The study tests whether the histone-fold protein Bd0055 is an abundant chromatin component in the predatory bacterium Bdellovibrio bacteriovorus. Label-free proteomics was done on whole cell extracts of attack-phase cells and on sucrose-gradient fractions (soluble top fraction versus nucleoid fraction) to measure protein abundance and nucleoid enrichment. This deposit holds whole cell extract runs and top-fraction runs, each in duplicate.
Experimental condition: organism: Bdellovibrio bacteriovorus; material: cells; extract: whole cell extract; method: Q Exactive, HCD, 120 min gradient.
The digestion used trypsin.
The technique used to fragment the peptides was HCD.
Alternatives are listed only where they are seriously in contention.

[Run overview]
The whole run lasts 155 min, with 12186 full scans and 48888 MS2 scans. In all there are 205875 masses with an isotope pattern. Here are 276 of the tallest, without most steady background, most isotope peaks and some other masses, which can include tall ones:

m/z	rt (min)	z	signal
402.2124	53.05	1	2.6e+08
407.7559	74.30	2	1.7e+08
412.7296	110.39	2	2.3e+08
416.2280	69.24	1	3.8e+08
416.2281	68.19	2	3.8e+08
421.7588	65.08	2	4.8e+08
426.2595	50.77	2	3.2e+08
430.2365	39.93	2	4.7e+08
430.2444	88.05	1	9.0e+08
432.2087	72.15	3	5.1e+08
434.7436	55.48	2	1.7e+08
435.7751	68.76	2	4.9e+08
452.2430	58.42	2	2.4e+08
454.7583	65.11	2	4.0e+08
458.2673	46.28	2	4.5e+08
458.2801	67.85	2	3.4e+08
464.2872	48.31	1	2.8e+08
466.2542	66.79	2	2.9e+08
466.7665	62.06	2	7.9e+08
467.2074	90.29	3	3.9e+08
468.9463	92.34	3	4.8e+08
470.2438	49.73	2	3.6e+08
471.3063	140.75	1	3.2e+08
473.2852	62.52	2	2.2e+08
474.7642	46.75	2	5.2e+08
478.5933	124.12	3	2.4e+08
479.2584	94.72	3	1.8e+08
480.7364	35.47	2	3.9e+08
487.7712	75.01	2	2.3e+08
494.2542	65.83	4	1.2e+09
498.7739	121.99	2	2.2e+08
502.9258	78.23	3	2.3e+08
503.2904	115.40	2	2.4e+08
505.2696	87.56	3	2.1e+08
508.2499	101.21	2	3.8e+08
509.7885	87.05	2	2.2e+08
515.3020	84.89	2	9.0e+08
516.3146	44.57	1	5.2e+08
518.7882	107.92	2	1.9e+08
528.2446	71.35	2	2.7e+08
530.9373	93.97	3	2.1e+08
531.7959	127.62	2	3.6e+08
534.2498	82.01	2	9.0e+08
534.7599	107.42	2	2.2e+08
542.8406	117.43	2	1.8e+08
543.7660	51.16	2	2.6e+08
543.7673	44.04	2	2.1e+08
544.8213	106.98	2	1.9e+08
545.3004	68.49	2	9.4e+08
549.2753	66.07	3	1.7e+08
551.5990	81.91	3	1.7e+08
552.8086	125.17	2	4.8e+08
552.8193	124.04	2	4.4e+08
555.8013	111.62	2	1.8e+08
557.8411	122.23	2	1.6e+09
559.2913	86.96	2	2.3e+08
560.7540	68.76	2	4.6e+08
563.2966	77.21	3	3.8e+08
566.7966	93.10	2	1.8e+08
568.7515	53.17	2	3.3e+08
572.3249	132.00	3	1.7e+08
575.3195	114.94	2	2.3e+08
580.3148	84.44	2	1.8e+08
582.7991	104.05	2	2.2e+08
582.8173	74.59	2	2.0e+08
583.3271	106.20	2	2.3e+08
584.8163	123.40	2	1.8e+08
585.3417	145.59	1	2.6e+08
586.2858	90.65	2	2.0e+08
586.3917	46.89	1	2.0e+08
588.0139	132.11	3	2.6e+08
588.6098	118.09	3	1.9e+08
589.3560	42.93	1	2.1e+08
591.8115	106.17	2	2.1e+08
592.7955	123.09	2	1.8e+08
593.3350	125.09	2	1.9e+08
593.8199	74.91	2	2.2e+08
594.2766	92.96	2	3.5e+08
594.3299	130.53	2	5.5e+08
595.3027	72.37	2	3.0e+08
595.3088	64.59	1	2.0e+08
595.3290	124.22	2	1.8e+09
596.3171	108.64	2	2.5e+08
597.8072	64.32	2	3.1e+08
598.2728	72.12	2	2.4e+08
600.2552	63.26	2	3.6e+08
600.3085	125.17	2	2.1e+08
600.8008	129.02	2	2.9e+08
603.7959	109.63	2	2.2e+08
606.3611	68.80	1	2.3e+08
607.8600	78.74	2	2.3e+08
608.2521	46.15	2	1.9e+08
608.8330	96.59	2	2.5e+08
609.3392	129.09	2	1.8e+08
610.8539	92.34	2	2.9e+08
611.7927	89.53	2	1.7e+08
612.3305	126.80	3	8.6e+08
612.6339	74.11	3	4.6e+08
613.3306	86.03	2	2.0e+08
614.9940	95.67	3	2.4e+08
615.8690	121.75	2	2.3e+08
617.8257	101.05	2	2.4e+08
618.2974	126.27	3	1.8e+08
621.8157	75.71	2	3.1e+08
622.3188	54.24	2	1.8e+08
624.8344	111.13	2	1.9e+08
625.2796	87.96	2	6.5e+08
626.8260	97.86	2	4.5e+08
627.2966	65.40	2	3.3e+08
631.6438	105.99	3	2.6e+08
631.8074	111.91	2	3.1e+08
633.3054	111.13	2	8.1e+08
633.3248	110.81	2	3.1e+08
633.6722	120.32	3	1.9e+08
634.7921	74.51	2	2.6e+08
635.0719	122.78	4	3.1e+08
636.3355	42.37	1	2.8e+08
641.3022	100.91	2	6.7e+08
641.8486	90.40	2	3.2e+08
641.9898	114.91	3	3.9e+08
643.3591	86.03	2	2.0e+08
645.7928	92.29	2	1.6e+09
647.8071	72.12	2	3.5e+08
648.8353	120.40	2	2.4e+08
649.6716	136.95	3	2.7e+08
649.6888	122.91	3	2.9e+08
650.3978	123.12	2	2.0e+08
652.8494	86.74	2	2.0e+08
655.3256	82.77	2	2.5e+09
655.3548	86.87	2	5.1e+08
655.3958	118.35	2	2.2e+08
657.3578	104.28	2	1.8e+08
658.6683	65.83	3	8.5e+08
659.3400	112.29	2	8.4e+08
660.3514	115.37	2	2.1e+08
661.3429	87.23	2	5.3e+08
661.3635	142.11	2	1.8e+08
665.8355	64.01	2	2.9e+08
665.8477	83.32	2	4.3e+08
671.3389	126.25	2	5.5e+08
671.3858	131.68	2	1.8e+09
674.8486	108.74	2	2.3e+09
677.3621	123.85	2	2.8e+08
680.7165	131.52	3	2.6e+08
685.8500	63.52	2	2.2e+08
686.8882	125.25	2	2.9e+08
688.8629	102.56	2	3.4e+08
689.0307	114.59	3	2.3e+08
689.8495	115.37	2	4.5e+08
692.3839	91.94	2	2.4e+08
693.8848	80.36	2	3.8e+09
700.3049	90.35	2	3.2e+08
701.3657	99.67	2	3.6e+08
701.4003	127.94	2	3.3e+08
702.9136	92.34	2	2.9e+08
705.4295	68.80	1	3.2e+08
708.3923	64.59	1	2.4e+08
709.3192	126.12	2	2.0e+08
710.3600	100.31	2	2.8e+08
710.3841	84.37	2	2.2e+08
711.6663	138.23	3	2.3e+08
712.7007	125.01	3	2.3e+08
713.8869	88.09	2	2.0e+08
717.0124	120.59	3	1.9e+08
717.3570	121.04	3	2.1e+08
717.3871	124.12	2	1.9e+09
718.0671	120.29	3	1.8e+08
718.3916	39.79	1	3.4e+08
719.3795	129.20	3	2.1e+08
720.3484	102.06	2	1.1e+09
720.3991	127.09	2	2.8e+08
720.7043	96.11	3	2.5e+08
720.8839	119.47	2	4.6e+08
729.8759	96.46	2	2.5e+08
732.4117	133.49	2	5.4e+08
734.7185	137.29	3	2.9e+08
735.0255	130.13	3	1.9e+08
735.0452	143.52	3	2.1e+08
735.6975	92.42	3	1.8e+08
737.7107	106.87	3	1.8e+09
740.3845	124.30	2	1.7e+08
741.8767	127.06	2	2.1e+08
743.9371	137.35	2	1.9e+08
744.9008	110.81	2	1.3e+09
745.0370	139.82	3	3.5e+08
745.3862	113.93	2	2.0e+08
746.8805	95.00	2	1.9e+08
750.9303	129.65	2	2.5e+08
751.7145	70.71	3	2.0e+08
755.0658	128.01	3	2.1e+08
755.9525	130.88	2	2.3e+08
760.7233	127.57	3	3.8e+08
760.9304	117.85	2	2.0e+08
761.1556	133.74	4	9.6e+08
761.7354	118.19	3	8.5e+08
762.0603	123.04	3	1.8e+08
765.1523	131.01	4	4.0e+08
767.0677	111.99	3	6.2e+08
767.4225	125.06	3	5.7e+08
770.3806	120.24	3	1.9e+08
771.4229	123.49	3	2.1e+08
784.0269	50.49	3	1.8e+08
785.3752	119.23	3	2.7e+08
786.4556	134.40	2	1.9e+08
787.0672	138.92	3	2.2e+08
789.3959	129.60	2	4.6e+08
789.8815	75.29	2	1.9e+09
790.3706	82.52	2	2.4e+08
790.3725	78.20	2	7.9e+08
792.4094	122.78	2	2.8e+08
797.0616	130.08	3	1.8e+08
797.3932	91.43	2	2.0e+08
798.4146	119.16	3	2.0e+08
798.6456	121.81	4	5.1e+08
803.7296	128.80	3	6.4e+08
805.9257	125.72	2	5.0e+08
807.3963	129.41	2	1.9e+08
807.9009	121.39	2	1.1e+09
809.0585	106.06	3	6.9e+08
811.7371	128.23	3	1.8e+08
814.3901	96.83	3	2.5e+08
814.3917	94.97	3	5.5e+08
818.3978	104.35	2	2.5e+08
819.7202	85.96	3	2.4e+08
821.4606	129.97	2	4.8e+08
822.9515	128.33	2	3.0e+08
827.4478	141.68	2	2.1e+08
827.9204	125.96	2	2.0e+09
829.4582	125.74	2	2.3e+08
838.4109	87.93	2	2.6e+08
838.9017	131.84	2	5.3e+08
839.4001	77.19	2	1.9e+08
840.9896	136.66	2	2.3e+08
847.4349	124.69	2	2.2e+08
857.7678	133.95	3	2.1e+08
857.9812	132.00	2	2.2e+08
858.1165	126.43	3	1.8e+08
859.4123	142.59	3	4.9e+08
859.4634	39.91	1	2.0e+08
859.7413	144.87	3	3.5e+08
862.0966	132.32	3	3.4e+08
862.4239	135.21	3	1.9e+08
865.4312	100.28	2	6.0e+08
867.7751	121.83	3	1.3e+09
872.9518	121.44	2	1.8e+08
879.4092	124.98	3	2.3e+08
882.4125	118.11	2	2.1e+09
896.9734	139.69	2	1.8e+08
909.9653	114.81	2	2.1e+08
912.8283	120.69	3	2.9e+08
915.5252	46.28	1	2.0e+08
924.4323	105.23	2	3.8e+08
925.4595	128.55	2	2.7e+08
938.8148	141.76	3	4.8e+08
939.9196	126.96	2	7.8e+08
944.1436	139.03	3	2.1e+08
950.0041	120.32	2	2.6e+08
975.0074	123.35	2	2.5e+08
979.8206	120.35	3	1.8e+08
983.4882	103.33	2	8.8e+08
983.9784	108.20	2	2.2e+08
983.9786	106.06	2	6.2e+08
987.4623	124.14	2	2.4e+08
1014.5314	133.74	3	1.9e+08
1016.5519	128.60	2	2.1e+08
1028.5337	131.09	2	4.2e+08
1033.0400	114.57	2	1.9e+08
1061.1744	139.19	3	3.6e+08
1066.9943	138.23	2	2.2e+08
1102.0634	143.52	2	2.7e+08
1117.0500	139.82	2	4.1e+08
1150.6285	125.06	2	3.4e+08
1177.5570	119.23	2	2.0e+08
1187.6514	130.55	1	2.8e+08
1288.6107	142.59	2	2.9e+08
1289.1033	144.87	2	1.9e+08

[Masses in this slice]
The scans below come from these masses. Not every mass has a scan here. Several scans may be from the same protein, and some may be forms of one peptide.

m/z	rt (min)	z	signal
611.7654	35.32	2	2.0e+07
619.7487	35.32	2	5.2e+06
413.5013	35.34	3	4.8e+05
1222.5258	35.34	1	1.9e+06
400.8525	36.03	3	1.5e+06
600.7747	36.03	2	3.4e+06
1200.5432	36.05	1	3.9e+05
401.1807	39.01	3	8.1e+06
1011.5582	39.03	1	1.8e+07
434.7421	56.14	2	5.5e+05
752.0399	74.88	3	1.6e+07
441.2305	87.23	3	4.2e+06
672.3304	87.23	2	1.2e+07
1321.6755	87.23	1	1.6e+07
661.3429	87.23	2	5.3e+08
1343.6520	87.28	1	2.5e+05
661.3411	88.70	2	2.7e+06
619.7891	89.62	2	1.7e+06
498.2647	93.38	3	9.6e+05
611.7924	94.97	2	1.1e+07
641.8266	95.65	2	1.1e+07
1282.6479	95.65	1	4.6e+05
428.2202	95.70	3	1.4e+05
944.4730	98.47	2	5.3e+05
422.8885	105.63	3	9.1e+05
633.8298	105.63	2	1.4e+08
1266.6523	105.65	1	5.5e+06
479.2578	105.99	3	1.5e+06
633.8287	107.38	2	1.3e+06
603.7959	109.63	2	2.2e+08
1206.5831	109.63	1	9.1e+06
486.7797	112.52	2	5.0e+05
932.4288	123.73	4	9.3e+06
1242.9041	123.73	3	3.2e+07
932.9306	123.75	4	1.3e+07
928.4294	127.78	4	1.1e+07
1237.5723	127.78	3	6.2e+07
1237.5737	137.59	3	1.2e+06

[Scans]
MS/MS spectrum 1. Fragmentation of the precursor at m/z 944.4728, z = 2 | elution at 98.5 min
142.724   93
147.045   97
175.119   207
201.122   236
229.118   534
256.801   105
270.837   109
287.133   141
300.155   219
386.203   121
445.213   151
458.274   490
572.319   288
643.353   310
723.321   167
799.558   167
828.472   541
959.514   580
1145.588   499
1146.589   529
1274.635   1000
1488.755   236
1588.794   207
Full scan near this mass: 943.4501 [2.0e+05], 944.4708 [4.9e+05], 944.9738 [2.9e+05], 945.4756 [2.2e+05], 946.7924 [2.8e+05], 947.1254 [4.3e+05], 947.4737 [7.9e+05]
Candidates, best first:
* DIATNVEWMK(+57.02)ANPSVR: moderate
From: Peptidoglycan-associated lipoprotein (pal, Q6MQ51), if the peptide is right
Identified fragments: y_1+ at 175.119, a_2+ at 201.122, b_2+ at 229.118, internal ATN at 287.133, b_3+ at 300.155, internal ATNV at 386.203, y_4+ at 458.274, y_5+ at 572.319, y_6+ at 643.353, y_7+ at 828.472, y_8+ at 959.514, y_9+ at 1145.588, y_9+ isotope at 1146.589, y_10+ at 1274.635, y_13+ at 1588.794

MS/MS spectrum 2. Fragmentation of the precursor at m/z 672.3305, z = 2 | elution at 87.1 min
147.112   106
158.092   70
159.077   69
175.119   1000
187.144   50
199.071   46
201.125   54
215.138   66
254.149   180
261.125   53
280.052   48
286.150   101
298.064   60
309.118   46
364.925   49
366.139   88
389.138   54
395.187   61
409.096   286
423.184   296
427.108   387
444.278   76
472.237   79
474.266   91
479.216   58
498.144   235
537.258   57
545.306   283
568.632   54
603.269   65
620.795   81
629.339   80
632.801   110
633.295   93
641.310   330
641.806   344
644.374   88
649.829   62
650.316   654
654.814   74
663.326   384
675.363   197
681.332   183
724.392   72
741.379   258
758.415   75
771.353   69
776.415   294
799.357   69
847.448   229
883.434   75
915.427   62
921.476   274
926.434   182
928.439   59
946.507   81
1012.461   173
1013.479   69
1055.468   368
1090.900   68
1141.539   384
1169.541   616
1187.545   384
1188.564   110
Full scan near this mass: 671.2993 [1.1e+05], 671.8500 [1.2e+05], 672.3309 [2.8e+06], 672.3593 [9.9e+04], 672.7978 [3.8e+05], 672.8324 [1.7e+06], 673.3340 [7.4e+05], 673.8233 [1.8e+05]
Candidates, best first:
* GTIEYNVALGER + a sodium ion in place of a proton (+21.982 Da) (site open): high
From: Peptidoglycan-associated lipoprotein (pal, Q6MQ51)
Identified fragments: y_1-NH3+ at 158.092, b_2+ at 159.077, y_1+ at 175.119, b_3-H2O+ at 254.149, y_2-H2O+ at 286.150, a_4+ at 395.187, b_4+ at 423.184, y_4+ at 474.266, y_5+ at 545.306, y_6+ at 644.374, parent-H2O++ at 663.326, y_7-NH3+ at 741.379, y_7+ at 758.415, b_7+ at 799.357, y_8+ at 921.476, y_9-NH3+ at 1055.468, b_11+ at 1169.541

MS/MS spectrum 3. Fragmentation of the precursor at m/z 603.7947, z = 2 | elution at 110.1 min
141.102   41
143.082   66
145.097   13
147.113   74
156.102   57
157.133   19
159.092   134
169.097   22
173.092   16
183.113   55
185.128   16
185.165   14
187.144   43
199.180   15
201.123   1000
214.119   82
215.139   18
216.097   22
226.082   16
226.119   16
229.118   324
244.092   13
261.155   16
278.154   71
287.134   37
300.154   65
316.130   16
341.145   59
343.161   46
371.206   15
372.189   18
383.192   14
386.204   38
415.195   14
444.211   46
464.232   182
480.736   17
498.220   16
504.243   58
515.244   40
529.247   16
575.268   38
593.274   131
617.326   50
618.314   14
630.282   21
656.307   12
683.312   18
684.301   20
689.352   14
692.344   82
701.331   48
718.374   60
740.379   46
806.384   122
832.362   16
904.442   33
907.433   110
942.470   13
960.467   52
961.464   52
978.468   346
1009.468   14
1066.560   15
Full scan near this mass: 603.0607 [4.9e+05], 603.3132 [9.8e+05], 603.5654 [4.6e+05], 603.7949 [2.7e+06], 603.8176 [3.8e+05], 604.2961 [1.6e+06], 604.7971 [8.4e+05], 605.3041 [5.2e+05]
Candidates, best first:
* DIATNVEWMK: very high
From: Peptidoglycan-associated lipoprotein (pal, Q6MQ51)
Identified fragments: internal AT-CO at 145.097, y_1+ at 147.113, internal IA-CO at 157.133, Imm-W at 159.092, internal AT at 173.092, internal IA at 185.128, a_2+ at 201.123, internal NV at 214.119, internal TN at 216.097, b_2+ at 229.118, y_2+ at 278.154, internal ATN at 287.134, b_3+ at 300.154, internal EW at 316.130, internal NVE at 343.161, b_4-H2O+ at 383.192, internal ATNV at 386.204, internal VEW at 415.195, internal TNVE at 444.211, y_3+ at 464.232, y_8-H2O++ at 480.736, b_5-NH3+ at 498.220, b_5+ at 515.244, y_4-H2O+ at 575.268, y_4+ at 593.274, y_5+ at 692.344, y_6+ at 806.384, y_7+ at 907.433, y_8-H2O+ at 960.467, y_8-H2O+ isotope at 961.464, y_8+ at 978.468

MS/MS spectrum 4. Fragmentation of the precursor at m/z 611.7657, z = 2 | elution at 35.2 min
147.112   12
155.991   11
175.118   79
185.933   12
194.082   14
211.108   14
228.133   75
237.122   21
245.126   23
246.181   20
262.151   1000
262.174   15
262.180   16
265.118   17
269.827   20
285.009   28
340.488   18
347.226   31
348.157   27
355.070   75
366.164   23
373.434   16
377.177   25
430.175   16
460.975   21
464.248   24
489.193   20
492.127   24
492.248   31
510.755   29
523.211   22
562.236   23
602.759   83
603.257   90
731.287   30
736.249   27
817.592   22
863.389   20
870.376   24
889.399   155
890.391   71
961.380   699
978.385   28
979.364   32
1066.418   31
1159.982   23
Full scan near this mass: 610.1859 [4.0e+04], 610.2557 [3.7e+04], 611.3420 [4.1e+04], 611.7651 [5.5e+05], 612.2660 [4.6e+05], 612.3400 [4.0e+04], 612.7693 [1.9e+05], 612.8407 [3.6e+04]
Candidates, best first:
* VQIEGHC(+57.02)DSR with a sodium ion in place of a proton (+21.982 Da) (unlocalised): high
From: Peptidoglycan-associated lipoprotein (pal, Q6MQ51)
Identified fragments: y_1+ at 175.118, b_2-NH3+ at 211.108, b_2+ at 228.133, internal IE(+21.98)-CO at 237.122, y_2-NH3+ at 245.126, y_2+ at 262.151, internal IE(+21.98) at 265.118, y_3+ at 377.177, a_4+ at 464.248, y_8-H2O++ at 489.193, b_4+ at 492.248, y_9++ at 562.236, parent-H2O++ at 602.759, parent-NH3++ at 603.257, y_6+ at 731.287, b_8+ at 961.380, y_8-NH3+ at 978.385

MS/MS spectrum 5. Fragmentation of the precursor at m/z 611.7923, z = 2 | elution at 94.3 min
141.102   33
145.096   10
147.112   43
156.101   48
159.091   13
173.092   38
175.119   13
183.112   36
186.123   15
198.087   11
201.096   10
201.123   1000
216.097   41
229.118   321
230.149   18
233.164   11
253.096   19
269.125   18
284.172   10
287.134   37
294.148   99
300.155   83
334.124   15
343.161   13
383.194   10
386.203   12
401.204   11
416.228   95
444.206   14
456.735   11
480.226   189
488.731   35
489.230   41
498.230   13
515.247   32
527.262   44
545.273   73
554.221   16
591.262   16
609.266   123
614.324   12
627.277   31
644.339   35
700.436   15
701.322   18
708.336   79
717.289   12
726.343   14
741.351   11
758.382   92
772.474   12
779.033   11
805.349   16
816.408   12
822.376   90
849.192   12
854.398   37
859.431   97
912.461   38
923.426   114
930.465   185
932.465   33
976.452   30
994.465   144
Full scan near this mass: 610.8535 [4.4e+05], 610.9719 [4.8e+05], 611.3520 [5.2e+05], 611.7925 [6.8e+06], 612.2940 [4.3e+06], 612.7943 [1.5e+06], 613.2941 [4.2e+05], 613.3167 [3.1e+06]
Compared with scan 3, the neutral mass is about 16.00 Da heavier. Recurring here: scan 3's b_2+, b_3+, b_5+ and y_1+. Moved by the same mass: scan 3's y_2+ to 294.148, y_3+ to 480.226, y_4+ to 609.266, y_5+ to 708.336, y_6+ to 822.376.
Candidates, best first:
* DIATNVEWM(+15.99)K: very high
From: Peptidoglycan-associated lipoprotein (pal, Q6MQ51)
Identified fragments: internal AT-CO at 145.096, y_1+ at 147.112, Imm-W at 159.091, internal AT at 173.092, internal TN-H2O at 198.087, a_2+ at 201.123, internal TN at 216.097, b_2+ at 229.118, y_2-CH4SO+ at 230.149, internal ATN-H2O at 269.125, internal ATN at 287.134, y_2+ at 294.148, b_3+ at 300.155, internal WM(+15.99) at 334.124, internal NVE at 343.161, b_4-H2O+ at 383.194, internal ATNV at 386.203, b_4+ at 401.204, y_3-CH4SO+ at 416.228, internal TNVE at 444.206, y_3+ at 480.226, y_8-H2O++ at 488.731, y_8-H2O++ isotope at 489.230, b_5+ at 515.247, y_9-H2O++ at 545.273, y_4-H2O+ at 591.262, y_4+ at 609.266, y_5-CH4SO+ at 644.339, y_5+ at 708.336, y_6-CH4SO+ at 758.382, y_6-NH3+ at 805.349, y_6+ at 822.376, y_7-CH4SO+ at 859.431, y_7+ at 923.426, y_8-CH4SO+ at 930.465, y_8-H2O+ at 976.452, y_8+ at 994.465

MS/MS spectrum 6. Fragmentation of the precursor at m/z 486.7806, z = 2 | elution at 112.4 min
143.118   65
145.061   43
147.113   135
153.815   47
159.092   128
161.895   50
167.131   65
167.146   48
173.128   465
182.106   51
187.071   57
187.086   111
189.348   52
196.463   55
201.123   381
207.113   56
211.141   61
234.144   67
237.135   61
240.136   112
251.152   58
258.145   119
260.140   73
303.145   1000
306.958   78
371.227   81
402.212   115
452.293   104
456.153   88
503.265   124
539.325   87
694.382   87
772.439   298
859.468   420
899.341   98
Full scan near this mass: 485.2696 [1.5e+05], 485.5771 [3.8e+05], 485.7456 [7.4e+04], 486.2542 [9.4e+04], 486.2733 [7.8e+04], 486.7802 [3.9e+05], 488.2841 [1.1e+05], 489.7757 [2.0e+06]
Candidates, best first:
* ISGLVTVHF: very high
From: Peptidoglycan-associated lipoprotein (pal, Q6MQ51)
Identified fragments: internal SG at 145.061, a_2+ at 173.128, b_2+ at 201.123, internal VH at 237.135, b_3-H2O+ at 240.136, b_3+ at 258.145, y_2+ at 303.145, b_4+ at 371.227, y_3+ at 402.212, b_5-H2O+ at 452.293, y_4+ at 503.265, y_7+ at 772.439, y_8+ at 859.468

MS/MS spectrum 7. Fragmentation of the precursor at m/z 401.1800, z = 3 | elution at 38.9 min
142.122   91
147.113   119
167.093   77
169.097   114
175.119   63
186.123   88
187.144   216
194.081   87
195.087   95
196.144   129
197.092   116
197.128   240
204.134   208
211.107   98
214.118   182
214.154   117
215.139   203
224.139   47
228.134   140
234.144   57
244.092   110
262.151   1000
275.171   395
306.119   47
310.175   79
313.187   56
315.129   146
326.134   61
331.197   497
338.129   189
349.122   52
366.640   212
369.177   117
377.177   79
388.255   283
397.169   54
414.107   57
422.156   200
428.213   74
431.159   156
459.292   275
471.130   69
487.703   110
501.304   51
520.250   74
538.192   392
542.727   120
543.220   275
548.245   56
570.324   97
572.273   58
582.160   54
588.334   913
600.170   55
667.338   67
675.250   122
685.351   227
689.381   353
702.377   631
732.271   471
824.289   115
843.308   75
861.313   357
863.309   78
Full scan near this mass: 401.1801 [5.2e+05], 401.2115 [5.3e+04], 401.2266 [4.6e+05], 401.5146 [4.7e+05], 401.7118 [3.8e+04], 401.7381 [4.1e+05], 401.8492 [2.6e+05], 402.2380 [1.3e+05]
Candidates, best first: unassigned

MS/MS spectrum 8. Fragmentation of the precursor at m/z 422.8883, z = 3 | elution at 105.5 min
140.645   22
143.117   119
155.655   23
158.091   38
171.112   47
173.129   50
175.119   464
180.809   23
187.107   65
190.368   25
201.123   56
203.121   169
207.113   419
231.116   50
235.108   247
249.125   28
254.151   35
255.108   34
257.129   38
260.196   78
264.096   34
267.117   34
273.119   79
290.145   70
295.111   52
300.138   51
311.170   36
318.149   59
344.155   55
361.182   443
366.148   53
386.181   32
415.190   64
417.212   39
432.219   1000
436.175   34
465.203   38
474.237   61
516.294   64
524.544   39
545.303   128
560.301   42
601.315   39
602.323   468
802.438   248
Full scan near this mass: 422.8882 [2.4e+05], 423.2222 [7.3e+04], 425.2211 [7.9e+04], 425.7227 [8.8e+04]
Candidates, best first:
* AYMVSLGIAADR: very high
From: Peptidoglycan-associated lipoprotein (pal, Q6MQ51)
Identified fragments: internal LG-CO at 143.117, y_1-NH3+ at 158.091, internal LG at 171.112, internal SL-CO at 173.129, y_1+ at 175.119, internal VS at 187.107, internal SL at 201.123, internal MV-CO at 203.121, a_2+ at 207.113, internal MV at 231.116, b_2+ at 235.108, internal YM-CO at 267.117, y_2-NH3+ at 273.119, y_2+ at 290.145, internal YM at 295.111, internal MVS-H2O at 300.138, internal MVS at 318.149, y_3-NH3+ at 344.155, y_3+ at 361.182, b_3+ at 366.148, y_4-NH3+ at 415.190, parent-NH3+++ at 417.212, y_4+ at 432.219, y_5+ at 545.303, y_6+ at 602.323, y_8+ at 802.438

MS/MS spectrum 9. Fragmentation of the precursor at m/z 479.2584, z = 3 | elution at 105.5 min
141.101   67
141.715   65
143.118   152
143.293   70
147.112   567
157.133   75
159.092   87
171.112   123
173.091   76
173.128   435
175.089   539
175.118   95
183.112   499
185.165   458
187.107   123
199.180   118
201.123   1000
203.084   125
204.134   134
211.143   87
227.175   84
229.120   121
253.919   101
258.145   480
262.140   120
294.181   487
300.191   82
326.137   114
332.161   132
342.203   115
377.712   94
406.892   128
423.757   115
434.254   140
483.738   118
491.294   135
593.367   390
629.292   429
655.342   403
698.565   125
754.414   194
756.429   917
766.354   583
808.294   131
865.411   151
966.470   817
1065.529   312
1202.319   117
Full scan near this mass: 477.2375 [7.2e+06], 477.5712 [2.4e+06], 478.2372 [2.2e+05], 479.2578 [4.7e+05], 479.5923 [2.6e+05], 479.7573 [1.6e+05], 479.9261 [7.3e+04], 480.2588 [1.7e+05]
Compared with scan 6, the neutral mass is about 463.21 Da heavier. The peaks in common include scan 6's b_2+ and b_3+. Moved by the same mass: that scan's y_2+ to 766.354 (y_6+ here), y_3+ to 865.411 (y_7+ here), y_4+ to 966.470 (y_8+ here).
Candidates, best first:
* ISGLVTVHFGYDK: very high
From: Peptidoglycan-associated lipoprotein (pal, Q6MQ51)
Identified fragments: internal GL-CO at 143.118, y_1+ at 147.112, internal GL at 171.112, a_2+ at 173.128, b_2-H2O+ at 183.112, b_2+ at 201.123, b_3+ at 258.145, y_2+ at 262.140, internal VTV at 300.191, y_8++ at 483.738, y_5+ at 629.292, y_6+ at 766.354, y_7+ at 865.411, y_8+ at 966.470, y_9+ at 1065.529

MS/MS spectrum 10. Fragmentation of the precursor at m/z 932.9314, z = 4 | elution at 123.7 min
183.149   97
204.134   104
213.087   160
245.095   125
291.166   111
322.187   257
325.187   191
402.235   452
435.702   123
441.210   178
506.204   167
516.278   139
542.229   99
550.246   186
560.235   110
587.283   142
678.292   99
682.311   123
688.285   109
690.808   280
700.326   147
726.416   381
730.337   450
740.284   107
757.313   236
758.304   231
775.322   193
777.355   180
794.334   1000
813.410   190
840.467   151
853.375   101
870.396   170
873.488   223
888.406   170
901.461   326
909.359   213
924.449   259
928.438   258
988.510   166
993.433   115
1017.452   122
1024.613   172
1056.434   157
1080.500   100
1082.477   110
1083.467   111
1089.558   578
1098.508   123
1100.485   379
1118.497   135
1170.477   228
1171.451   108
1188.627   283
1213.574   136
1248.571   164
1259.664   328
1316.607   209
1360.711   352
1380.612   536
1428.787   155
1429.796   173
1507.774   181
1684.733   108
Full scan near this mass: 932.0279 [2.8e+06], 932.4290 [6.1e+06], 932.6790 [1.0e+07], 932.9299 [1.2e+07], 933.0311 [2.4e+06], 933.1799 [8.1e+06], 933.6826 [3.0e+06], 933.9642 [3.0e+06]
Candidates, best first:
* QTQSDQSIETLPTGGQSTAIDSTPLNFDPM(+15.99)GSDSGK at M+2: high
From: Peptidoglycan-associated lipoprotein (pal, Q6MQ51)
Identified fragments: y_2+ at 204.134, b_2-NH3+ at 213.087, y_3+ at 291.166, internal PLN at 325.187, internal PTGGQ at 441.210, y_6+ at 550.246, b_5+ at 560.235, internal PLNFD at 587.283, b_6+ at 688.285, y_13++ at 690.808, y_8-CH4SO+ at 730.337, b_7-H2O+ at 757.313, b_7-NH3+ at 758.304, b_7+ at 775.322, y_8+ at 794.334, b_8-H2O+ at 870.396, b_8+ at 888.406, y_9+ at 909.359, b_9+ at 1017.452, y_10+ at 1056.434, b_10-H2O+ at 1100.485, b_10+ at 1118.497, y_11+ at 1170.477, b_11-H2O+ at 1213.574, y_25++ at 1248.571, y_13-CH4SO+ at 1316.607, y_13+ at 1380.612

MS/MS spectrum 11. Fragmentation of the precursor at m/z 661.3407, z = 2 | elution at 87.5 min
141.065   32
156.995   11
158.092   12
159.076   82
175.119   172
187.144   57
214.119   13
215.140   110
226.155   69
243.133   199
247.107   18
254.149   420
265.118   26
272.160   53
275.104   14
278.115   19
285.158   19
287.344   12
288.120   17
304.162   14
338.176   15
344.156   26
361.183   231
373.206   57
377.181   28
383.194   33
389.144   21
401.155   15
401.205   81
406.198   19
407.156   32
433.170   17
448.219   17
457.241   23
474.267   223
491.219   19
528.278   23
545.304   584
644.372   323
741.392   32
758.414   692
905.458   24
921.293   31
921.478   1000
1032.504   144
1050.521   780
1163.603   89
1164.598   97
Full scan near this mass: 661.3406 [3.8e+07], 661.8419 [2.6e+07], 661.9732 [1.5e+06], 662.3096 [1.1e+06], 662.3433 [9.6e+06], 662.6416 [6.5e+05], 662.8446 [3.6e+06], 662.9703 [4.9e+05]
Compared with scan 2, this peptide measures about 21.98 Da lighter. Recurring here: scan 2's b_2+, y_1+, y_4+, y_5+, y_6+, y_7+ and y_8+. Shifted by that mass: that scan's b_4+ to 401.205.
Candidates, best first:
* GTIEYNVALGER: very high
From: Peptidoglycan-associated lipoprotein (pal, Q6MQ51)
Identified fragments: b_2-H2O+ at 141.065, y_1-NH3+ at 158.092, b_2+ at 159.076, y_1+ at 175.119, internal TI-CO at 187.144, internal NV at 214.119, internal TI at 215.140, internal IE at 243.133, b_3-H2O+ at 254.149, b_3+ at 272.160, internal YN at 278.115, internal NVA at 285.158, y_2+ at 304.162, y_3-NH3+ at 344.156, y_3+ at 361.183, a_4+ at 373.206, internal YNV at 377.181, b_4-H2O+ at 383.194, internal EYN-H2O at 389.144, b_4+ at 401.205, internal IEY at 406.198, internal EYN at 407.156, internal YNVA at 448.219, y_4-NH3+ at 457.241, y_4+ at 474.267, y_5-NH3+ at 528.278, y_5+ at 545.304, y_6+ at 644.372, y_7-NH3+ at 741.392, y_7+ at 758.414, y_8+ at 921.478, y_9-H2O+ at 1032.504, y_9+ at 1050.521, y_10+ at 1163.603, y_10+ isotope at 1164.598

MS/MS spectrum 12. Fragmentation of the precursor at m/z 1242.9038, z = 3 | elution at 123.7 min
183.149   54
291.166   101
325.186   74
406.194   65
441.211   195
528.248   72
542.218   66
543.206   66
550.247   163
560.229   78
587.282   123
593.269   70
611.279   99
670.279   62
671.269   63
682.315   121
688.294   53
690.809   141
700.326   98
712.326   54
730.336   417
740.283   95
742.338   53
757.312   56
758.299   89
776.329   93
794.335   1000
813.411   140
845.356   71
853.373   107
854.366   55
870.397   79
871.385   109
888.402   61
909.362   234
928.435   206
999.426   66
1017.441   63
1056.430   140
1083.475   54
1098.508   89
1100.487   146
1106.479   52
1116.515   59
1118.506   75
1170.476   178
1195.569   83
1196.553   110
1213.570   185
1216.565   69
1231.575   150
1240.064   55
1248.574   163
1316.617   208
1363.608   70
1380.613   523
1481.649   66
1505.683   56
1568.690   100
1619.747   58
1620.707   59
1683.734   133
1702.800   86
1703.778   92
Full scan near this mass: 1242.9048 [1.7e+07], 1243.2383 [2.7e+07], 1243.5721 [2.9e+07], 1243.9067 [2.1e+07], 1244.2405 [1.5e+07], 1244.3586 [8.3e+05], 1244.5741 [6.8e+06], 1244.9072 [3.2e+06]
Candidates, best first:
* QTQSDQSIETLPTGGQSTAIDSTPLNFDPM(+15.99)GSDSGK: high
From: Peptidoglycan-associated lipoprotein (pal, Q6MQ51)
Identified fragments: y_3+ at 291.166, internal PLN at 325.186, y_4+ at 406.194, internal PTGGQ at 441.211, b_5-H2O+ at 542.218, b_5-NH3+ at 543.206, y_6+ at 550.247, b_5+ at 560.229, internal PLNFD at 587.282, b_6-H2O+ at 670.279, b_6-NH3+ at 671.269, b_6+ at 688.294, y_13++ at 690.809, y_8-CH4SO+ at 730.336, b_7-H2O+ at 757.312, b_7-NH3+ at 758.299, y_8-H2O+ at 776.329, y_8+ at 794.335, b_8-H2O+ at 870.397, b_8-NH3+ at 871.385, b_8+ at 888.402, y_9+ at 909.362, b_9-H2O+ at 999.426, b_9+ at 1017.441, y_10+ at 1056.430, y_21-H2O++ at 1083.475, b_10-H2O+ at 1100.487, y_11-CH4SO+ at 1106.479, b_10+ at 1118.506, y_11+ at 1170.476, b_11-H2O+ at 1213.570, y_25-CH4SO++ at 1216.565, b_11+ at 1231.575, y_25-NH3++ at 1240.064, y_25++ at 1248.574, y_13-CH4SO+ at 1316.617, y_13+ at 1380.613, y_14+ at 1481.649, y_15+ at 1568.690, y_16+ at 1683.734

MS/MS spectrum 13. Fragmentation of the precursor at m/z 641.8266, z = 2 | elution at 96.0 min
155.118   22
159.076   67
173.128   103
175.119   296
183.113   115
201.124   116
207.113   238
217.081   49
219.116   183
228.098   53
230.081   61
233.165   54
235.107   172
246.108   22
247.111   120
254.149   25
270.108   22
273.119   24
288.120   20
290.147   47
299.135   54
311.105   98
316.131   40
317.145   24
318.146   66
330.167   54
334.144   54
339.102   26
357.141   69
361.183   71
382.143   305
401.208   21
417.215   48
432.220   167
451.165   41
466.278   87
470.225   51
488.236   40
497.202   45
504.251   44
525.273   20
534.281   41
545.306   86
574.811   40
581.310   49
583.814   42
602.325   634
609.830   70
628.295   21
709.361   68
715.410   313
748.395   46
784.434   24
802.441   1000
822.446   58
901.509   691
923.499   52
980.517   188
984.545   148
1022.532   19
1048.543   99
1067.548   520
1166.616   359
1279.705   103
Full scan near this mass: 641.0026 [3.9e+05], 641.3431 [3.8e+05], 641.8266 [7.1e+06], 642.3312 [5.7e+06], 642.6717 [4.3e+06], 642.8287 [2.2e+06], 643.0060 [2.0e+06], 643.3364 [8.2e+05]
Against scan 8, this peptide measures about 16.00 Da heavier. Shared peaks include that scan's b_2+, y_1+, y_2+, y_3+, y_4+, y_5+, y_6+ and y_8+. Moved by the same mass: scan 8's b_3+ to 382.143.
Candidates, best first:
* AYM(+15.99)VSLGIAADR: very high
From: Peptidoglycan-associated lipoprotein (pal, Q6MQ51)
Identified fragments: y_1+ at 175.119, a_2+ at 207.113, internal M(+15.99)V-CO at 219.116, b_2+ at 235.107, internal M(+15.99)V at 247.111, y_2-NH3+ at 273.119, y_2+ at 290.147, internal YM(+15.99) at 311.105, internal M(+15.99)VS-H2O at 316.131, b_3-CH4SO+ at 318.146, internal M(+15.99)VS at 334.144, y_3+ at 361.183, b_3+ at 382.143, b_4-CH4SO+ at 417.215, y_4+ at 432.220, y_5+ at 545.306, y_6+ at 602.325, parent-CH4SO++ at 609.830, y_7+ at 715.410, y_8-H2O+ at 784.434, y_8+ at 802.441, y_9+ at 901.509, y_10-CH4SO+ at 984.545, y_10+ at 1048.543
Probably co-isolated: ISASASEIVSGTLQDYKR, 3+, precursor 642.34. Ions: b_2+ at 201.124, y_3+ at 466.278, y_5+ at 709.361, y_6+ at 822.446, y_7+ at 923.499, y_8+ at 980.517, y_9+ at 1067.548, y_10+ at 1166.616, y_11+ at 1279.705

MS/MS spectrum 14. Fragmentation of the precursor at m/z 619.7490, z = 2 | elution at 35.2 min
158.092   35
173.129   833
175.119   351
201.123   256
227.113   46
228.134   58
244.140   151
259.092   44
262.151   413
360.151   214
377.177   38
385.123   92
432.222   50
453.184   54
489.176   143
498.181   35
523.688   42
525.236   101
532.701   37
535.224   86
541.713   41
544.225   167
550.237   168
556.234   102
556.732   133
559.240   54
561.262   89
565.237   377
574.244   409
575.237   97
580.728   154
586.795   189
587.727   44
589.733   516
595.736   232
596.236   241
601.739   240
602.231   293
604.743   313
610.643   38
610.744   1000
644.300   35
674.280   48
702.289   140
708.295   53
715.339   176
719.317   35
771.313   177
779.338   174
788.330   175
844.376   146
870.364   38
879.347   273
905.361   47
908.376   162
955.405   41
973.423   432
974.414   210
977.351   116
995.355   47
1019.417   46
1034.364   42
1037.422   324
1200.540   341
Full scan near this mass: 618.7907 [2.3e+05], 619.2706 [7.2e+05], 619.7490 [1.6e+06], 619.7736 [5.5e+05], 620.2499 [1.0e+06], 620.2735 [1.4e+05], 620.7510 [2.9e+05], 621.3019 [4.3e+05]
Compared with scan 4, this peptide measures about 15.97 Da heavier. Recurring here: scan 4's b_2+, y_1+, y_2+ and y_3+. Moved by the same mass: scan 4's b_8+ to 977.351.
Candidates, best first:
* VQIEGHC(+57.02)DSR with a calcium ion in place of two protons (+37.947 Da); the site is not settled: high
From: Peptidoglycan-associated lipoprotein (pal, Q6MQ51)
Identified fragments: y_1-NH3+ at 158.092, y_1+ at 175.119, b_2+ at 228.134, y_2-H2O+ at 244.140, y_2+ at 262.151, y_3-NH3+ at 360.151, y_3+ at 377.177, b_8++ at 489.176, b_9-H2O++ at 523.688, b_9++ at 532.701, b_5+ at 565.237, parent-H2O++ at 610.744, b_6+ at 702.289, b_8+ at 977.351

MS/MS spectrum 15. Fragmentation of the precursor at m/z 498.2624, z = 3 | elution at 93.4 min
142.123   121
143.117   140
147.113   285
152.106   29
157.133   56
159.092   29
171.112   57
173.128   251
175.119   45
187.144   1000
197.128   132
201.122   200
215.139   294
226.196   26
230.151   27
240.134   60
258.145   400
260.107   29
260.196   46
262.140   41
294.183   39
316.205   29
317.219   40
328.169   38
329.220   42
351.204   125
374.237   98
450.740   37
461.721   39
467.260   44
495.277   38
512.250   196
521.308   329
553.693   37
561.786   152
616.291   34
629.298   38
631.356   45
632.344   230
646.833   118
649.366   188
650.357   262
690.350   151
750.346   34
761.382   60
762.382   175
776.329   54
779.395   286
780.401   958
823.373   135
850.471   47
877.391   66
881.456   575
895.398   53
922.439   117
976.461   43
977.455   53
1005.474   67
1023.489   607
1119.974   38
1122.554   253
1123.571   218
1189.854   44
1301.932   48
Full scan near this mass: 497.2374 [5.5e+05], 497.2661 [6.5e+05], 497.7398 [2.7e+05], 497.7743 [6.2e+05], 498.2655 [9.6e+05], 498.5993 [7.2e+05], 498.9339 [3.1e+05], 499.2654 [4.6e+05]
Relative to scan 9, the neutral mass is about 57.01 Da heavier. Recurring here: scan 9's b_2+, b_3+, y_1+, y_2+ and y_5+. Moved by the same mass, divided by the ion's charge: that scan's y_6+ to 823.373, y_7+ to 922.439, y_8+ to 1023.489, y_8++ to 512.250, y_9+ to 1122.554.
Candidates, best first:
* ISGLVTVH(+57.02)FGYDK: high
From: Peptidoglycan-associated lipoprotein (pal, Q6MQ51)
Identified fragments: y_1+ at 147.113, a_2+ at 173.128, b_2+ at 201.122, a_3+ at 230.151, b_3-H2O+ at 240.134, b_3+ at 258.145, y_2+ at 262.140, y_7++ at 461.721, y_8++ at 512.250, y_9++ at 561.786, y_5+ at 629.298, y_11++ at 646.833, y_12++ at 690.350, y_6+ at 823.373, y_7+ at 922.439, y_8-H2O+ at 1005.474, y_8+ at 1023.489, y_9+ at 1122.554

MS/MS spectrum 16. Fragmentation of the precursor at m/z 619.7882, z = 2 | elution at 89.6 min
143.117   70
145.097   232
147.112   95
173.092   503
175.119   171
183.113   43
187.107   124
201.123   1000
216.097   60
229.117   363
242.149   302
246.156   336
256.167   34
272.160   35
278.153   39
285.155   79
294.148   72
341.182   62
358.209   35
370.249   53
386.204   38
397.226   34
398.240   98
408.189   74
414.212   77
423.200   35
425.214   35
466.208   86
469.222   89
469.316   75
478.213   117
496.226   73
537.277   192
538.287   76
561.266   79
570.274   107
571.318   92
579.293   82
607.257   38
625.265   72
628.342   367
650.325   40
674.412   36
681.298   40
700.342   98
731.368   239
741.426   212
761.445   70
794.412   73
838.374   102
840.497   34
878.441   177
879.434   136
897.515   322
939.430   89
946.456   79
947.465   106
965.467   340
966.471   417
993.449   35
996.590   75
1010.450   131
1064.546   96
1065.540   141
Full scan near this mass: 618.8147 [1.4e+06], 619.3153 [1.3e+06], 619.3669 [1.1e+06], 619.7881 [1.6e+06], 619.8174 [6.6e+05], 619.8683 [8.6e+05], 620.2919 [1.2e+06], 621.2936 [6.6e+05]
Relative to scan 5, the neutral mass is about 15.99 Da heavier. Recurring here: that scan's b_2+, y_1+ and y_2+. Shifted by that mass: scan 5's y_3+ to 496.226, y_4+ to 625.265, y_6+ to 838.374, y_7+ to 939.430, y_8+ to 1010.450.
Candidates, best first:
* DIATNVEW(+15.99)M(+15.99)K: moderate
From: Peptidoglycan-associated lipoprotein (pal, Q6MQ51), if the peptide is right
Identified fragments: y_1+ at 147.112, a_2+ at 201.123, b_2+ at 229.117, a_3+ at 272.160, y_2+ at 294.148, internal ATNV at 386.204, y_3-H2O+ at 478.213, y_3+ at 496.226, y_4-CH4SO+ at 561.266, y_4-H2O+ at 607.257, y_4+ at 625.265, y_6+ at 838.374, y_7+ at 939.430, y_8-CH4SO+ at 946.456, y_8+ at 1010.450

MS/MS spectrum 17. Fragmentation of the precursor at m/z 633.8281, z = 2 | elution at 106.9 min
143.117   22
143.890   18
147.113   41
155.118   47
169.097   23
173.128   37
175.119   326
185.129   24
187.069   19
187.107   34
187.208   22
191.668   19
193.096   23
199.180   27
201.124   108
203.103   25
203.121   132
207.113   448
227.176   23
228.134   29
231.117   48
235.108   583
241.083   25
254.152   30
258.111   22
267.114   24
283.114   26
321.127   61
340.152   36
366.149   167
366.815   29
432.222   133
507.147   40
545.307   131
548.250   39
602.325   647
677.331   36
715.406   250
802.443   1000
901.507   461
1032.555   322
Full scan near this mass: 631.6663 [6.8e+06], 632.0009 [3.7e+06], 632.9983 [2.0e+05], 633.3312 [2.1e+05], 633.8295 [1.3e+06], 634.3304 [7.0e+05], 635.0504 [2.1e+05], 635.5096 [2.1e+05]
The same neutral mass as scan 8, at another charge. Recurring here: scan 8's b_2+, b_3+, y_1+, y_4+, y_5+, y_6+ and y_8+.
Candidates, best first:
* AYMVSLGIAADR: very high
From: Peptidoglycan-associated lipoprotein (pal, Q6MQ51)
Identified fragments: internal VS-H2O at 169.097, internal SL-CO at 173.128, y_1+ at 175.119, internal IA at 185.129, internal VS at 187.107, internal SL at 201.124, internal MV-CO at 203.121, a_2+ at 207.113, internal MV at 231.117, b_2+ at 235.108, internal AAD at 258.111, b_3+ at 366.149, y_4+ at 432.222, y_5+ at 545.307, y_6+ at 602.325, y_7+ at 715.406, y_8+ at 802.443, y_9+ at 901.507, y_10+ at 1032.555

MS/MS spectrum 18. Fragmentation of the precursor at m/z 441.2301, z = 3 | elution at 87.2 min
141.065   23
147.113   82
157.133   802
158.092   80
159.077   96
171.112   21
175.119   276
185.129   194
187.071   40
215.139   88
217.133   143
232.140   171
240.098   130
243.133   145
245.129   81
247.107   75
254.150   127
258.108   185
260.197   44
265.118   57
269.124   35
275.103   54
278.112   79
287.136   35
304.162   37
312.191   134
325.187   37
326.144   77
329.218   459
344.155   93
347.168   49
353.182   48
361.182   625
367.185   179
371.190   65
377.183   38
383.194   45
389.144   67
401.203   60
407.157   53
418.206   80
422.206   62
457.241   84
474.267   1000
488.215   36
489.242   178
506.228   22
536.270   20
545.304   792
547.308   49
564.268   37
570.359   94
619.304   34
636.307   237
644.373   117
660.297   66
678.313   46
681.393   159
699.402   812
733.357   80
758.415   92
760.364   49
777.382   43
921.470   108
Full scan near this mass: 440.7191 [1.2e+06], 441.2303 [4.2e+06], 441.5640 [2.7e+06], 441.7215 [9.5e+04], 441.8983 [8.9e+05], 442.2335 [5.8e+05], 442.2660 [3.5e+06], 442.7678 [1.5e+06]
Same neutral mass as scan 11, at another charge and at about the same time. Shared peaks include scan 11's y_1+, y_2+, y_3+, y_4+, y_5+, y_6+, y_7+ and y_8+.
Candidates, best first:
* GTIEYNVALGER: very high
From: Peptidoglycan-associated lipoprotein (pal, Q6MQ51)
Identified fragments: b_2-H2O+ at 141.065, internal AL-CO at 157.133, y_1-NH3+ at 158.092, b_2+ at 159.077, internal VA at 171.112, y_1+ at 175.119, internal AL at 185.129, internal GE at 187.071, internal TI at 215.139, internal IE at 243.133, b_3-H2O+ at 254.150, internal YN at 278.112, y_2-NH3+ at 287.136, y_2+ at 304.162, y_3-NH3+ at 344.155, y_3+ at 361.182, internal ALGE at 371.190, internal YNV at 377.183, b_4-H2O+ at 383.194, internal EYN-H2O at 389.144, b_4+ at 401.203, internal EYN at 407.157, y_4-NH3+ at 457.241, y_4+ at 474.267, internal EYNV at 506.228, a_5+ at 536.270, y_5+ at 545.304, b_5+ at 564.268, y_6+ at 644.373, b_6-H2O+ at 660.297, b_6+ at 678.313, y_7+ at 758.415, b_7+ at 777.382, y_8+ at 921.470

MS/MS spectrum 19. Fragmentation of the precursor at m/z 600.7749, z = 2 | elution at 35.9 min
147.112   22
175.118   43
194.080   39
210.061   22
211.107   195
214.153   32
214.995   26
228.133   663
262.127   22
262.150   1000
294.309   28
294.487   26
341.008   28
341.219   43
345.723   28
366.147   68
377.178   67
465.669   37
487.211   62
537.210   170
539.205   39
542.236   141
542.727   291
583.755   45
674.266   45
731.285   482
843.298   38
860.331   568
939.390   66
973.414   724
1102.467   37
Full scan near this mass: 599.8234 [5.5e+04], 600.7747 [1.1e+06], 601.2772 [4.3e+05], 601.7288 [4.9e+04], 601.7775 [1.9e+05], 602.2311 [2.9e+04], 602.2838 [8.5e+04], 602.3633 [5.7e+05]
Compared with scan 4, this peptide measures about 21.98 Da lighter. The peaks in common include that scan's b_2+, y_1+, y_2+, y_3+ and y_6+. Shifted by that mass: scan 4's b_8+ to 939.390.
Candidates, best first:
* VQIEGHC(+57.02)DSR: very high
From: Peptidoglycan-associated lipoprotein (pal, Q6MQ51)
Identified fragments: y_1+ at 175.118, b_2-NH3+ at 211.107, b_2+ at 228.133, y_2+ at 262.150, b_3+ at 341.219, y_6++ at 366.147, y_3+ at 377.178, y_8++ at 487.211, y_4+ at 537.210, y_9-H2O++ at 542.236, y_9-NH3++ at 542.727, y_5+ at 674.266, y_6+ at 731.285, y_7-NH3+ at 843.298, y_7+ at 860.331, b_8+ at 939.390, y_8+ at 973.414

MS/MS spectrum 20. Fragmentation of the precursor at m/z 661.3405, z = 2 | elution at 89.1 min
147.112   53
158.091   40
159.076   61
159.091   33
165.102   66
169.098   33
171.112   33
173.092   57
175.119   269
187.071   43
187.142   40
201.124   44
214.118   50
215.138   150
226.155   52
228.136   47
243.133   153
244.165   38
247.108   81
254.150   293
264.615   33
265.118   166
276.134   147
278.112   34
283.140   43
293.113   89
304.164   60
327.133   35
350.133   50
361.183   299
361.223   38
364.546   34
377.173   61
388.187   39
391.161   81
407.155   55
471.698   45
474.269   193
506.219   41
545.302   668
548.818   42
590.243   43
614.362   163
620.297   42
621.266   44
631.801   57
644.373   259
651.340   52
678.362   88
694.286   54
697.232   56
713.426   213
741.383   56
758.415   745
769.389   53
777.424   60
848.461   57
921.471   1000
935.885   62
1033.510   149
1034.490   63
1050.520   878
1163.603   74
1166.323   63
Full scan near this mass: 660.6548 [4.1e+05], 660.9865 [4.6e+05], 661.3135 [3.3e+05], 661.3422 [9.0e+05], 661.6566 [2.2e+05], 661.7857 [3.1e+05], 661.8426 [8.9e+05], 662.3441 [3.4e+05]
The same precursor as scan 11, but 2 min later. Recurring here: that scan's y_3+, y_4+, y_5+, y_6+, y_7+, y_8+, y_9+ and y_10+.
Candidates, best first:
* GTIEYNVALGER: very high
From: Peptidoglycan-associated lipoprotein (pal, Q6MQ51)
Identified fragments: y_1-NH3+ at 158.091, b_2+ at 159.076, internal VA at 171.112, y_1+ at 175.119, internal GE at 187.071, internal TI-CO at 187.142, internal NV at 214.118, internal TI at 215.138, internal IE at 243.133, a_3+ at 244.165, b_3-H2O+ at 254.150, internal EY-CO at 265.118, internal YN at 278.112, internal EY at 293.113, y_2+ at 304.164, y_3+ at 361.183, internal EYN at 407.155, y_4+ at 474.269, y_5+ at 545.302, y_6+ at 644.373, y_7-NH3+ at 741.383, y_7+ at 758.415, y_8+ at 921.471, y_9+ at 1050.520, y_10+ at 1163.603

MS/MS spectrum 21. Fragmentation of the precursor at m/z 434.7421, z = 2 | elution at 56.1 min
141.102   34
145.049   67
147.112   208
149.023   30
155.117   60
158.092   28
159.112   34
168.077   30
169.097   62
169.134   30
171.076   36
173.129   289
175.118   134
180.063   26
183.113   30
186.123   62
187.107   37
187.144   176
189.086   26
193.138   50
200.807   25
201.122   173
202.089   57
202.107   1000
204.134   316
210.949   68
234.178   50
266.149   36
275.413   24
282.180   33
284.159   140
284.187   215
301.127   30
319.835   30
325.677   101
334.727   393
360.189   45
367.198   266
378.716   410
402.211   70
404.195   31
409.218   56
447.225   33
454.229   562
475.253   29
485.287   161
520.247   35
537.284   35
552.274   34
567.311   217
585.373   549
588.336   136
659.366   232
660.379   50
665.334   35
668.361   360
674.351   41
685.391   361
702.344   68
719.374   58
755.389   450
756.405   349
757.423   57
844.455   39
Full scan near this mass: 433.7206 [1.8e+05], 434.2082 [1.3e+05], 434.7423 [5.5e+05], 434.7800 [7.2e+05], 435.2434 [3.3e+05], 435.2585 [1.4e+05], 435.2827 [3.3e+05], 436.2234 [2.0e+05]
Candidates, best first:
* LSTISYGK: very high
From: Peptidoglycan-associated lipoprotein (pal, Q6MQ51)
Identified fragments: y_1+ at 147.112, a_2+ at 173.129, b_2-H2O+ at 183.113, y_2-H2O+ at 186.123, y_2-NH3+ at 187.107, b_2+ at 201.122, y_2+ at 204.134, y_5++ at 284.159, y_6-H2O++ at 325.677, y_3+ at 367.198, y_4+ at 454.229, y_5+ at 567.311, y_6+ at 668.361, y_7+ at 755.389

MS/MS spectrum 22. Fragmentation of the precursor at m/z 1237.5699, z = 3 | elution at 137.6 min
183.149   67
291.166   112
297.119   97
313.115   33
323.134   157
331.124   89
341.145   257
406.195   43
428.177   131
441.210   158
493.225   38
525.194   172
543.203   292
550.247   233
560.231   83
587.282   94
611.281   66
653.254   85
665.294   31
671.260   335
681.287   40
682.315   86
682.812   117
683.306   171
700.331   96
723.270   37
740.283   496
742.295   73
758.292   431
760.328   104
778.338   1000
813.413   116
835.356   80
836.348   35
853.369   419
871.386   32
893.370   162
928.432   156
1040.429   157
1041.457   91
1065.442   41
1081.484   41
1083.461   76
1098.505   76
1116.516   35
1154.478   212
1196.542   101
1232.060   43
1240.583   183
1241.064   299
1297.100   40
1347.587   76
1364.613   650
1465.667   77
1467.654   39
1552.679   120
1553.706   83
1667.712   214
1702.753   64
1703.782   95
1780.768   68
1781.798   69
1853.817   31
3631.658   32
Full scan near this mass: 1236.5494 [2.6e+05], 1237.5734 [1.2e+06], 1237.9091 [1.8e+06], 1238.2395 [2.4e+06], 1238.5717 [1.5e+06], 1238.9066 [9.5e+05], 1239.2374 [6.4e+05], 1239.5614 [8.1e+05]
Against scan 12, the neutral mass is about 16.00 Da lighter. The peaks in common include scan 12's b_5+, y_3+, y_4+ and y_6+. Moved by the same mass: scan 12's y_8+ to 778.338, y_9+ to 893.370, y_10+ to 1040.429, y_11+ to 1154.478, y_13+ to 1364.613.
Candidates, best first:
* QTQSDQSIETLPTGGQSTAIDSTPLNFDPMGSDSGK: high
From: Peptidoglycan-associated lipoprotein (pal, Q6MQ51)
Identified fragments: y_3+ at 291.166, internal QSD-H2O at 313.115, internal QSD at 331.124, y_7++ at 341.145, y_4+ at 406.195, b_4-NH3+ at 428.177, internal PTGGQ at 441.210, y_5+ at 493.225, b_5-NH3+ at 543.203, y_6+ at 550.247, b_5+ at 560.231, internal PLNFD at 587.282, b_6-NH3+ at 671.260, y_7+ at 681.287, y_13++ at 682.812, b_7-NH3+ at 758.292, y_8-H2O+ at 760.328, y_8+ at 778.338, b_8-NH3+ at 871.386, y_9+ at 893.370, y_10+ at 1040.429, y_11+ at 1154.478, y_25-NH3++ at 1232.060, y_25++ at 1240.583, y_26++ at 1297.100, y_13-NH3+ at 1347.587, y_13+ at 1364.613, y_14+ at 1465.667, y_15+ at 1552.679, y_16+ at 1667.712

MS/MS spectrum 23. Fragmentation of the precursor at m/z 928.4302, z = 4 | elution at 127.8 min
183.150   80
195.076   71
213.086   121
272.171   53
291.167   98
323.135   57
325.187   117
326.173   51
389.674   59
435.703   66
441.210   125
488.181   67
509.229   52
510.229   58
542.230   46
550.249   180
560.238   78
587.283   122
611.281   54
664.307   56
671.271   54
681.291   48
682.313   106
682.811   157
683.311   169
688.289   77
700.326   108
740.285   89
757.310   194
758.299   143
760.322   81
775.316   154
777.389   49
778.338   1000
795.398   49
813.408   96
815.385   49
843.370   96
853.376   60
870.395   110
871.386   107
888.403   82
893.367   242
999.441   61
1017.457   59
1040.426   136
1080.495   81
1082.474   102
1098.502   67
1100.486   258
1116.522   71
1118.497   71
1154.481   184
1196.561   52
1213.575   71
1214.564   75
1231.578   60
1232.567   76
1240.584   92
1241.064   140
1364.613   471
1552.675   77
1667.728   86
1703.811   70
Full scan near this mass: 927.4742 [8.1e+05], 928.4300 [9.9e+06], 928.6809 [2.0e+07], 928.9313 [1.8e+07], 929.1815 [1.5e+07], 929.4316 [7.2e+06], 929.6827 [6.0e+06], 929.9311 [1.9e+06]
The same neutral mass as scan 22, in a different charge state, but 10 min earlier. Recurring here: that scan's y_9+, y_10+, y_11+, y_13+, y_13++, y_15+, y_16+ and y_25++.
Candidates, best first:
* QTQSDQSIETLPTGGQSTAIDSTPLNFDPMGSDSGK: high
From: Peptidoglycan-associated lipoprotein (pal, Q6MQ51)
Identified fragments: b_2-NH3+ at 213.086, y_3+ at 291.167, internal PLN at 325.187, y_8++ at 389.674, internal PTGGQ at 441.210, internal PMGSD at 488.181, b_5-H2O+ at 542.230, y_6+ at 550.249, b_5+ at 560.238, internal PLNFD at 587.283, b_6-NH3+ at 671.271, y_7+ at 681.291, y_13++ at 682.811, y_13++ isotope at 683.311, b_6+ at 688.289, b_7-H2O+ at 757.310, b_7-NH3+ at 758.299, y_8-H2O+ at 760.322, b_7+ at 775.316, y_8+ at 778.338, b_8-H2O+ at 870.395, b_8-NH3+ at 871.386, b_8+ at 888.403, y_9+ at 893.367, b_9-H2O+ at 999.441, b_9+ at 1017.457, y_10+ at 1040.426, b_10-H2O+ at 1100.486, b_10+ at 1118.497, y_11+ at 1154.481, b_11-H2O+ at 1213.575, b_11-NH3+ at 1214.564, b_11+ at 1231.578, y_25++ at 1240.584, y_13+ at 1364.613, y_15+ at 1552.675, y_16+ at 1667.728

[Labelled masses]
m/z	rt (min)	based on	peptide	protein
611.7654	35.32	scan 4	VQIEGHC(+57.02)DSR, carrying a sodium ion in place of a proton (+21.982 Da) at an undetermined site	pal
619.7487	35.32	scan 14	VQIEGHC(+57.02)DSR plus a calcium ion in place of two protons (+37.947 Da), site not determined	pal
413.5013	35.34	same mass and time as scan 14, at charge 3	VQIEGHC(+57.02)DSR with a calcium ion in place of two protons (+37.947 Da); the site is not settled	pal
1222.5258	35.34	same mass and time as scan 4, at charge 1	VQIEGHC(+57.02)DSR + a sodium ion in place of a proton (+21.982 Da) (site open)	pal
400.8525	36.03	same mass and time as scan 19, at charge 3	VQIEGHC(+57.02)DSR	pal
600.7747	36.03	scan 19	VQIEGHC(+57.02)DSR	pal
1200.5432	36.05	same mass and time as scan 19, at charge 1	VQIEGHC(+57.02)DSR	pal
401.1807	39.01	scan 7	not assigned	-
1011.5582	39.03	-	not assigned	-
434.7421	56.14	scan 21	LSTISYGK	pal
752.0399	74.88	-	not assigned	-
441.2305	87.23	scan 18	GTIEYNVALGER	pal
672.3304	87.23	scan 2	GTIEYNVALGER with a sodium ion in place of a proton (+21.982 Da) (unlocalised)	pal
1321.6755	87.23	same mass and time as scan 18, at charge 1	GTIEYNVALGER	pal
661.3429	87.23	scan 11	GTIEYNVALGER	pal
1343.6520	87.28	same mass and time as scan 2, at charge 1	GTIEYNVALGER + a sodium ion in place of a proton (+21.982 Da) (site open)	pal
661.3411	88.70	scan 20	GTIEYNVALGER	pal
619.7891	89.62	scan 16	DIATNVEW(+15.99)M(+15.99)K (uncertain)	pal, if the peptide is right
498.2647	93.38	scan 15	ISGLVTVH(+57.02)FGYDK	pal
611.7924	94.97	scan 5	DIATNVEWM(+15.99)K	pal
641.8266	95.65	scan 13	AYM(+15.99)VSLGIAADR	pal
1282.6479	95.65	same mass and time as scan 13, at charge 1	AYM(+15.99)VSLGIAADR	pal
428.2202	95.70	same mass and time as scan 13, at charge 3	AYM(+15.99)VSLGIAADR	pal
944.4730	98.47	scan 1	DIATNVEWMK(+57.02)ANPSVR (uncertain)	pal, if the peptide is right
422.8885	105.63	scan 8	AYMVSLGIAADR	pal
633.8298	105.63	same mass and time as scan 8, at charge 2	AYMVSLGIAADR	pal
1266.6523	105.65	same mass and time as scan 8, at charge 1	AYMVSLGIAADR	pal
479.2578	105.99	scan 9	ISGLVTVHFGYDK	pal
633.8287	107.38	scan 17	AYMVSLGIAADR	pal
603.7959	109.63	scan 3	DIATNVEWMK	pal
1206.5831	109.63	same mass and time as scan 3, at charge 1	DIATNVEWMK	pal
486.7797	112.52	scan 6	ISGLVTVHF	pal
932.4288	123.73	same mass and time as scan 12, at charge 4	QTQSDQSIETLPTGGQSTAIDSTPLNFDPM(+15.99)GSDSGK	pal
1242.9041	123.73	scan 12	QTQSDQSIETLPTGGQSTAIDSTPLNFDPM(+15.99)GSDSGK	pal
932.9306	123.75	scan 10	QTQSDQSIETLPTGGQSTAIDSTPLNFDPM(+15.99)GSDSGK at M+2	pal
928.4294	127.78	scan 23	QTQSDQSIETLPTGGQSTAIDSTPLNFDPMGSDSGK	pal
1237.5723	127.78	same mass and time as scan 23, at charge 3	QTQSDQSIETLPTGGQSTAIDSTPLNFDPMGSDSGK	pal
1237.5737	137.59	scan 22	QTQSDQSIETLPTGGQSTAIDSTPLNFDPMGSDSGK	pal

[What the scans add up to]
- Scans 2, 3, 4, 5, 6, 8, 9, 10, 11, 12, 13, 14, 15, 17, 18, 19, 20, 21, 22 and 23: 8 peptides of Peptidoglycan-associated lipoprotein (pal, Q6MQ51). These scans cover residues 22-70, 80-89, 96-117 and 124-143 of its 168 residues. Scans 1 and 16 may belong here too.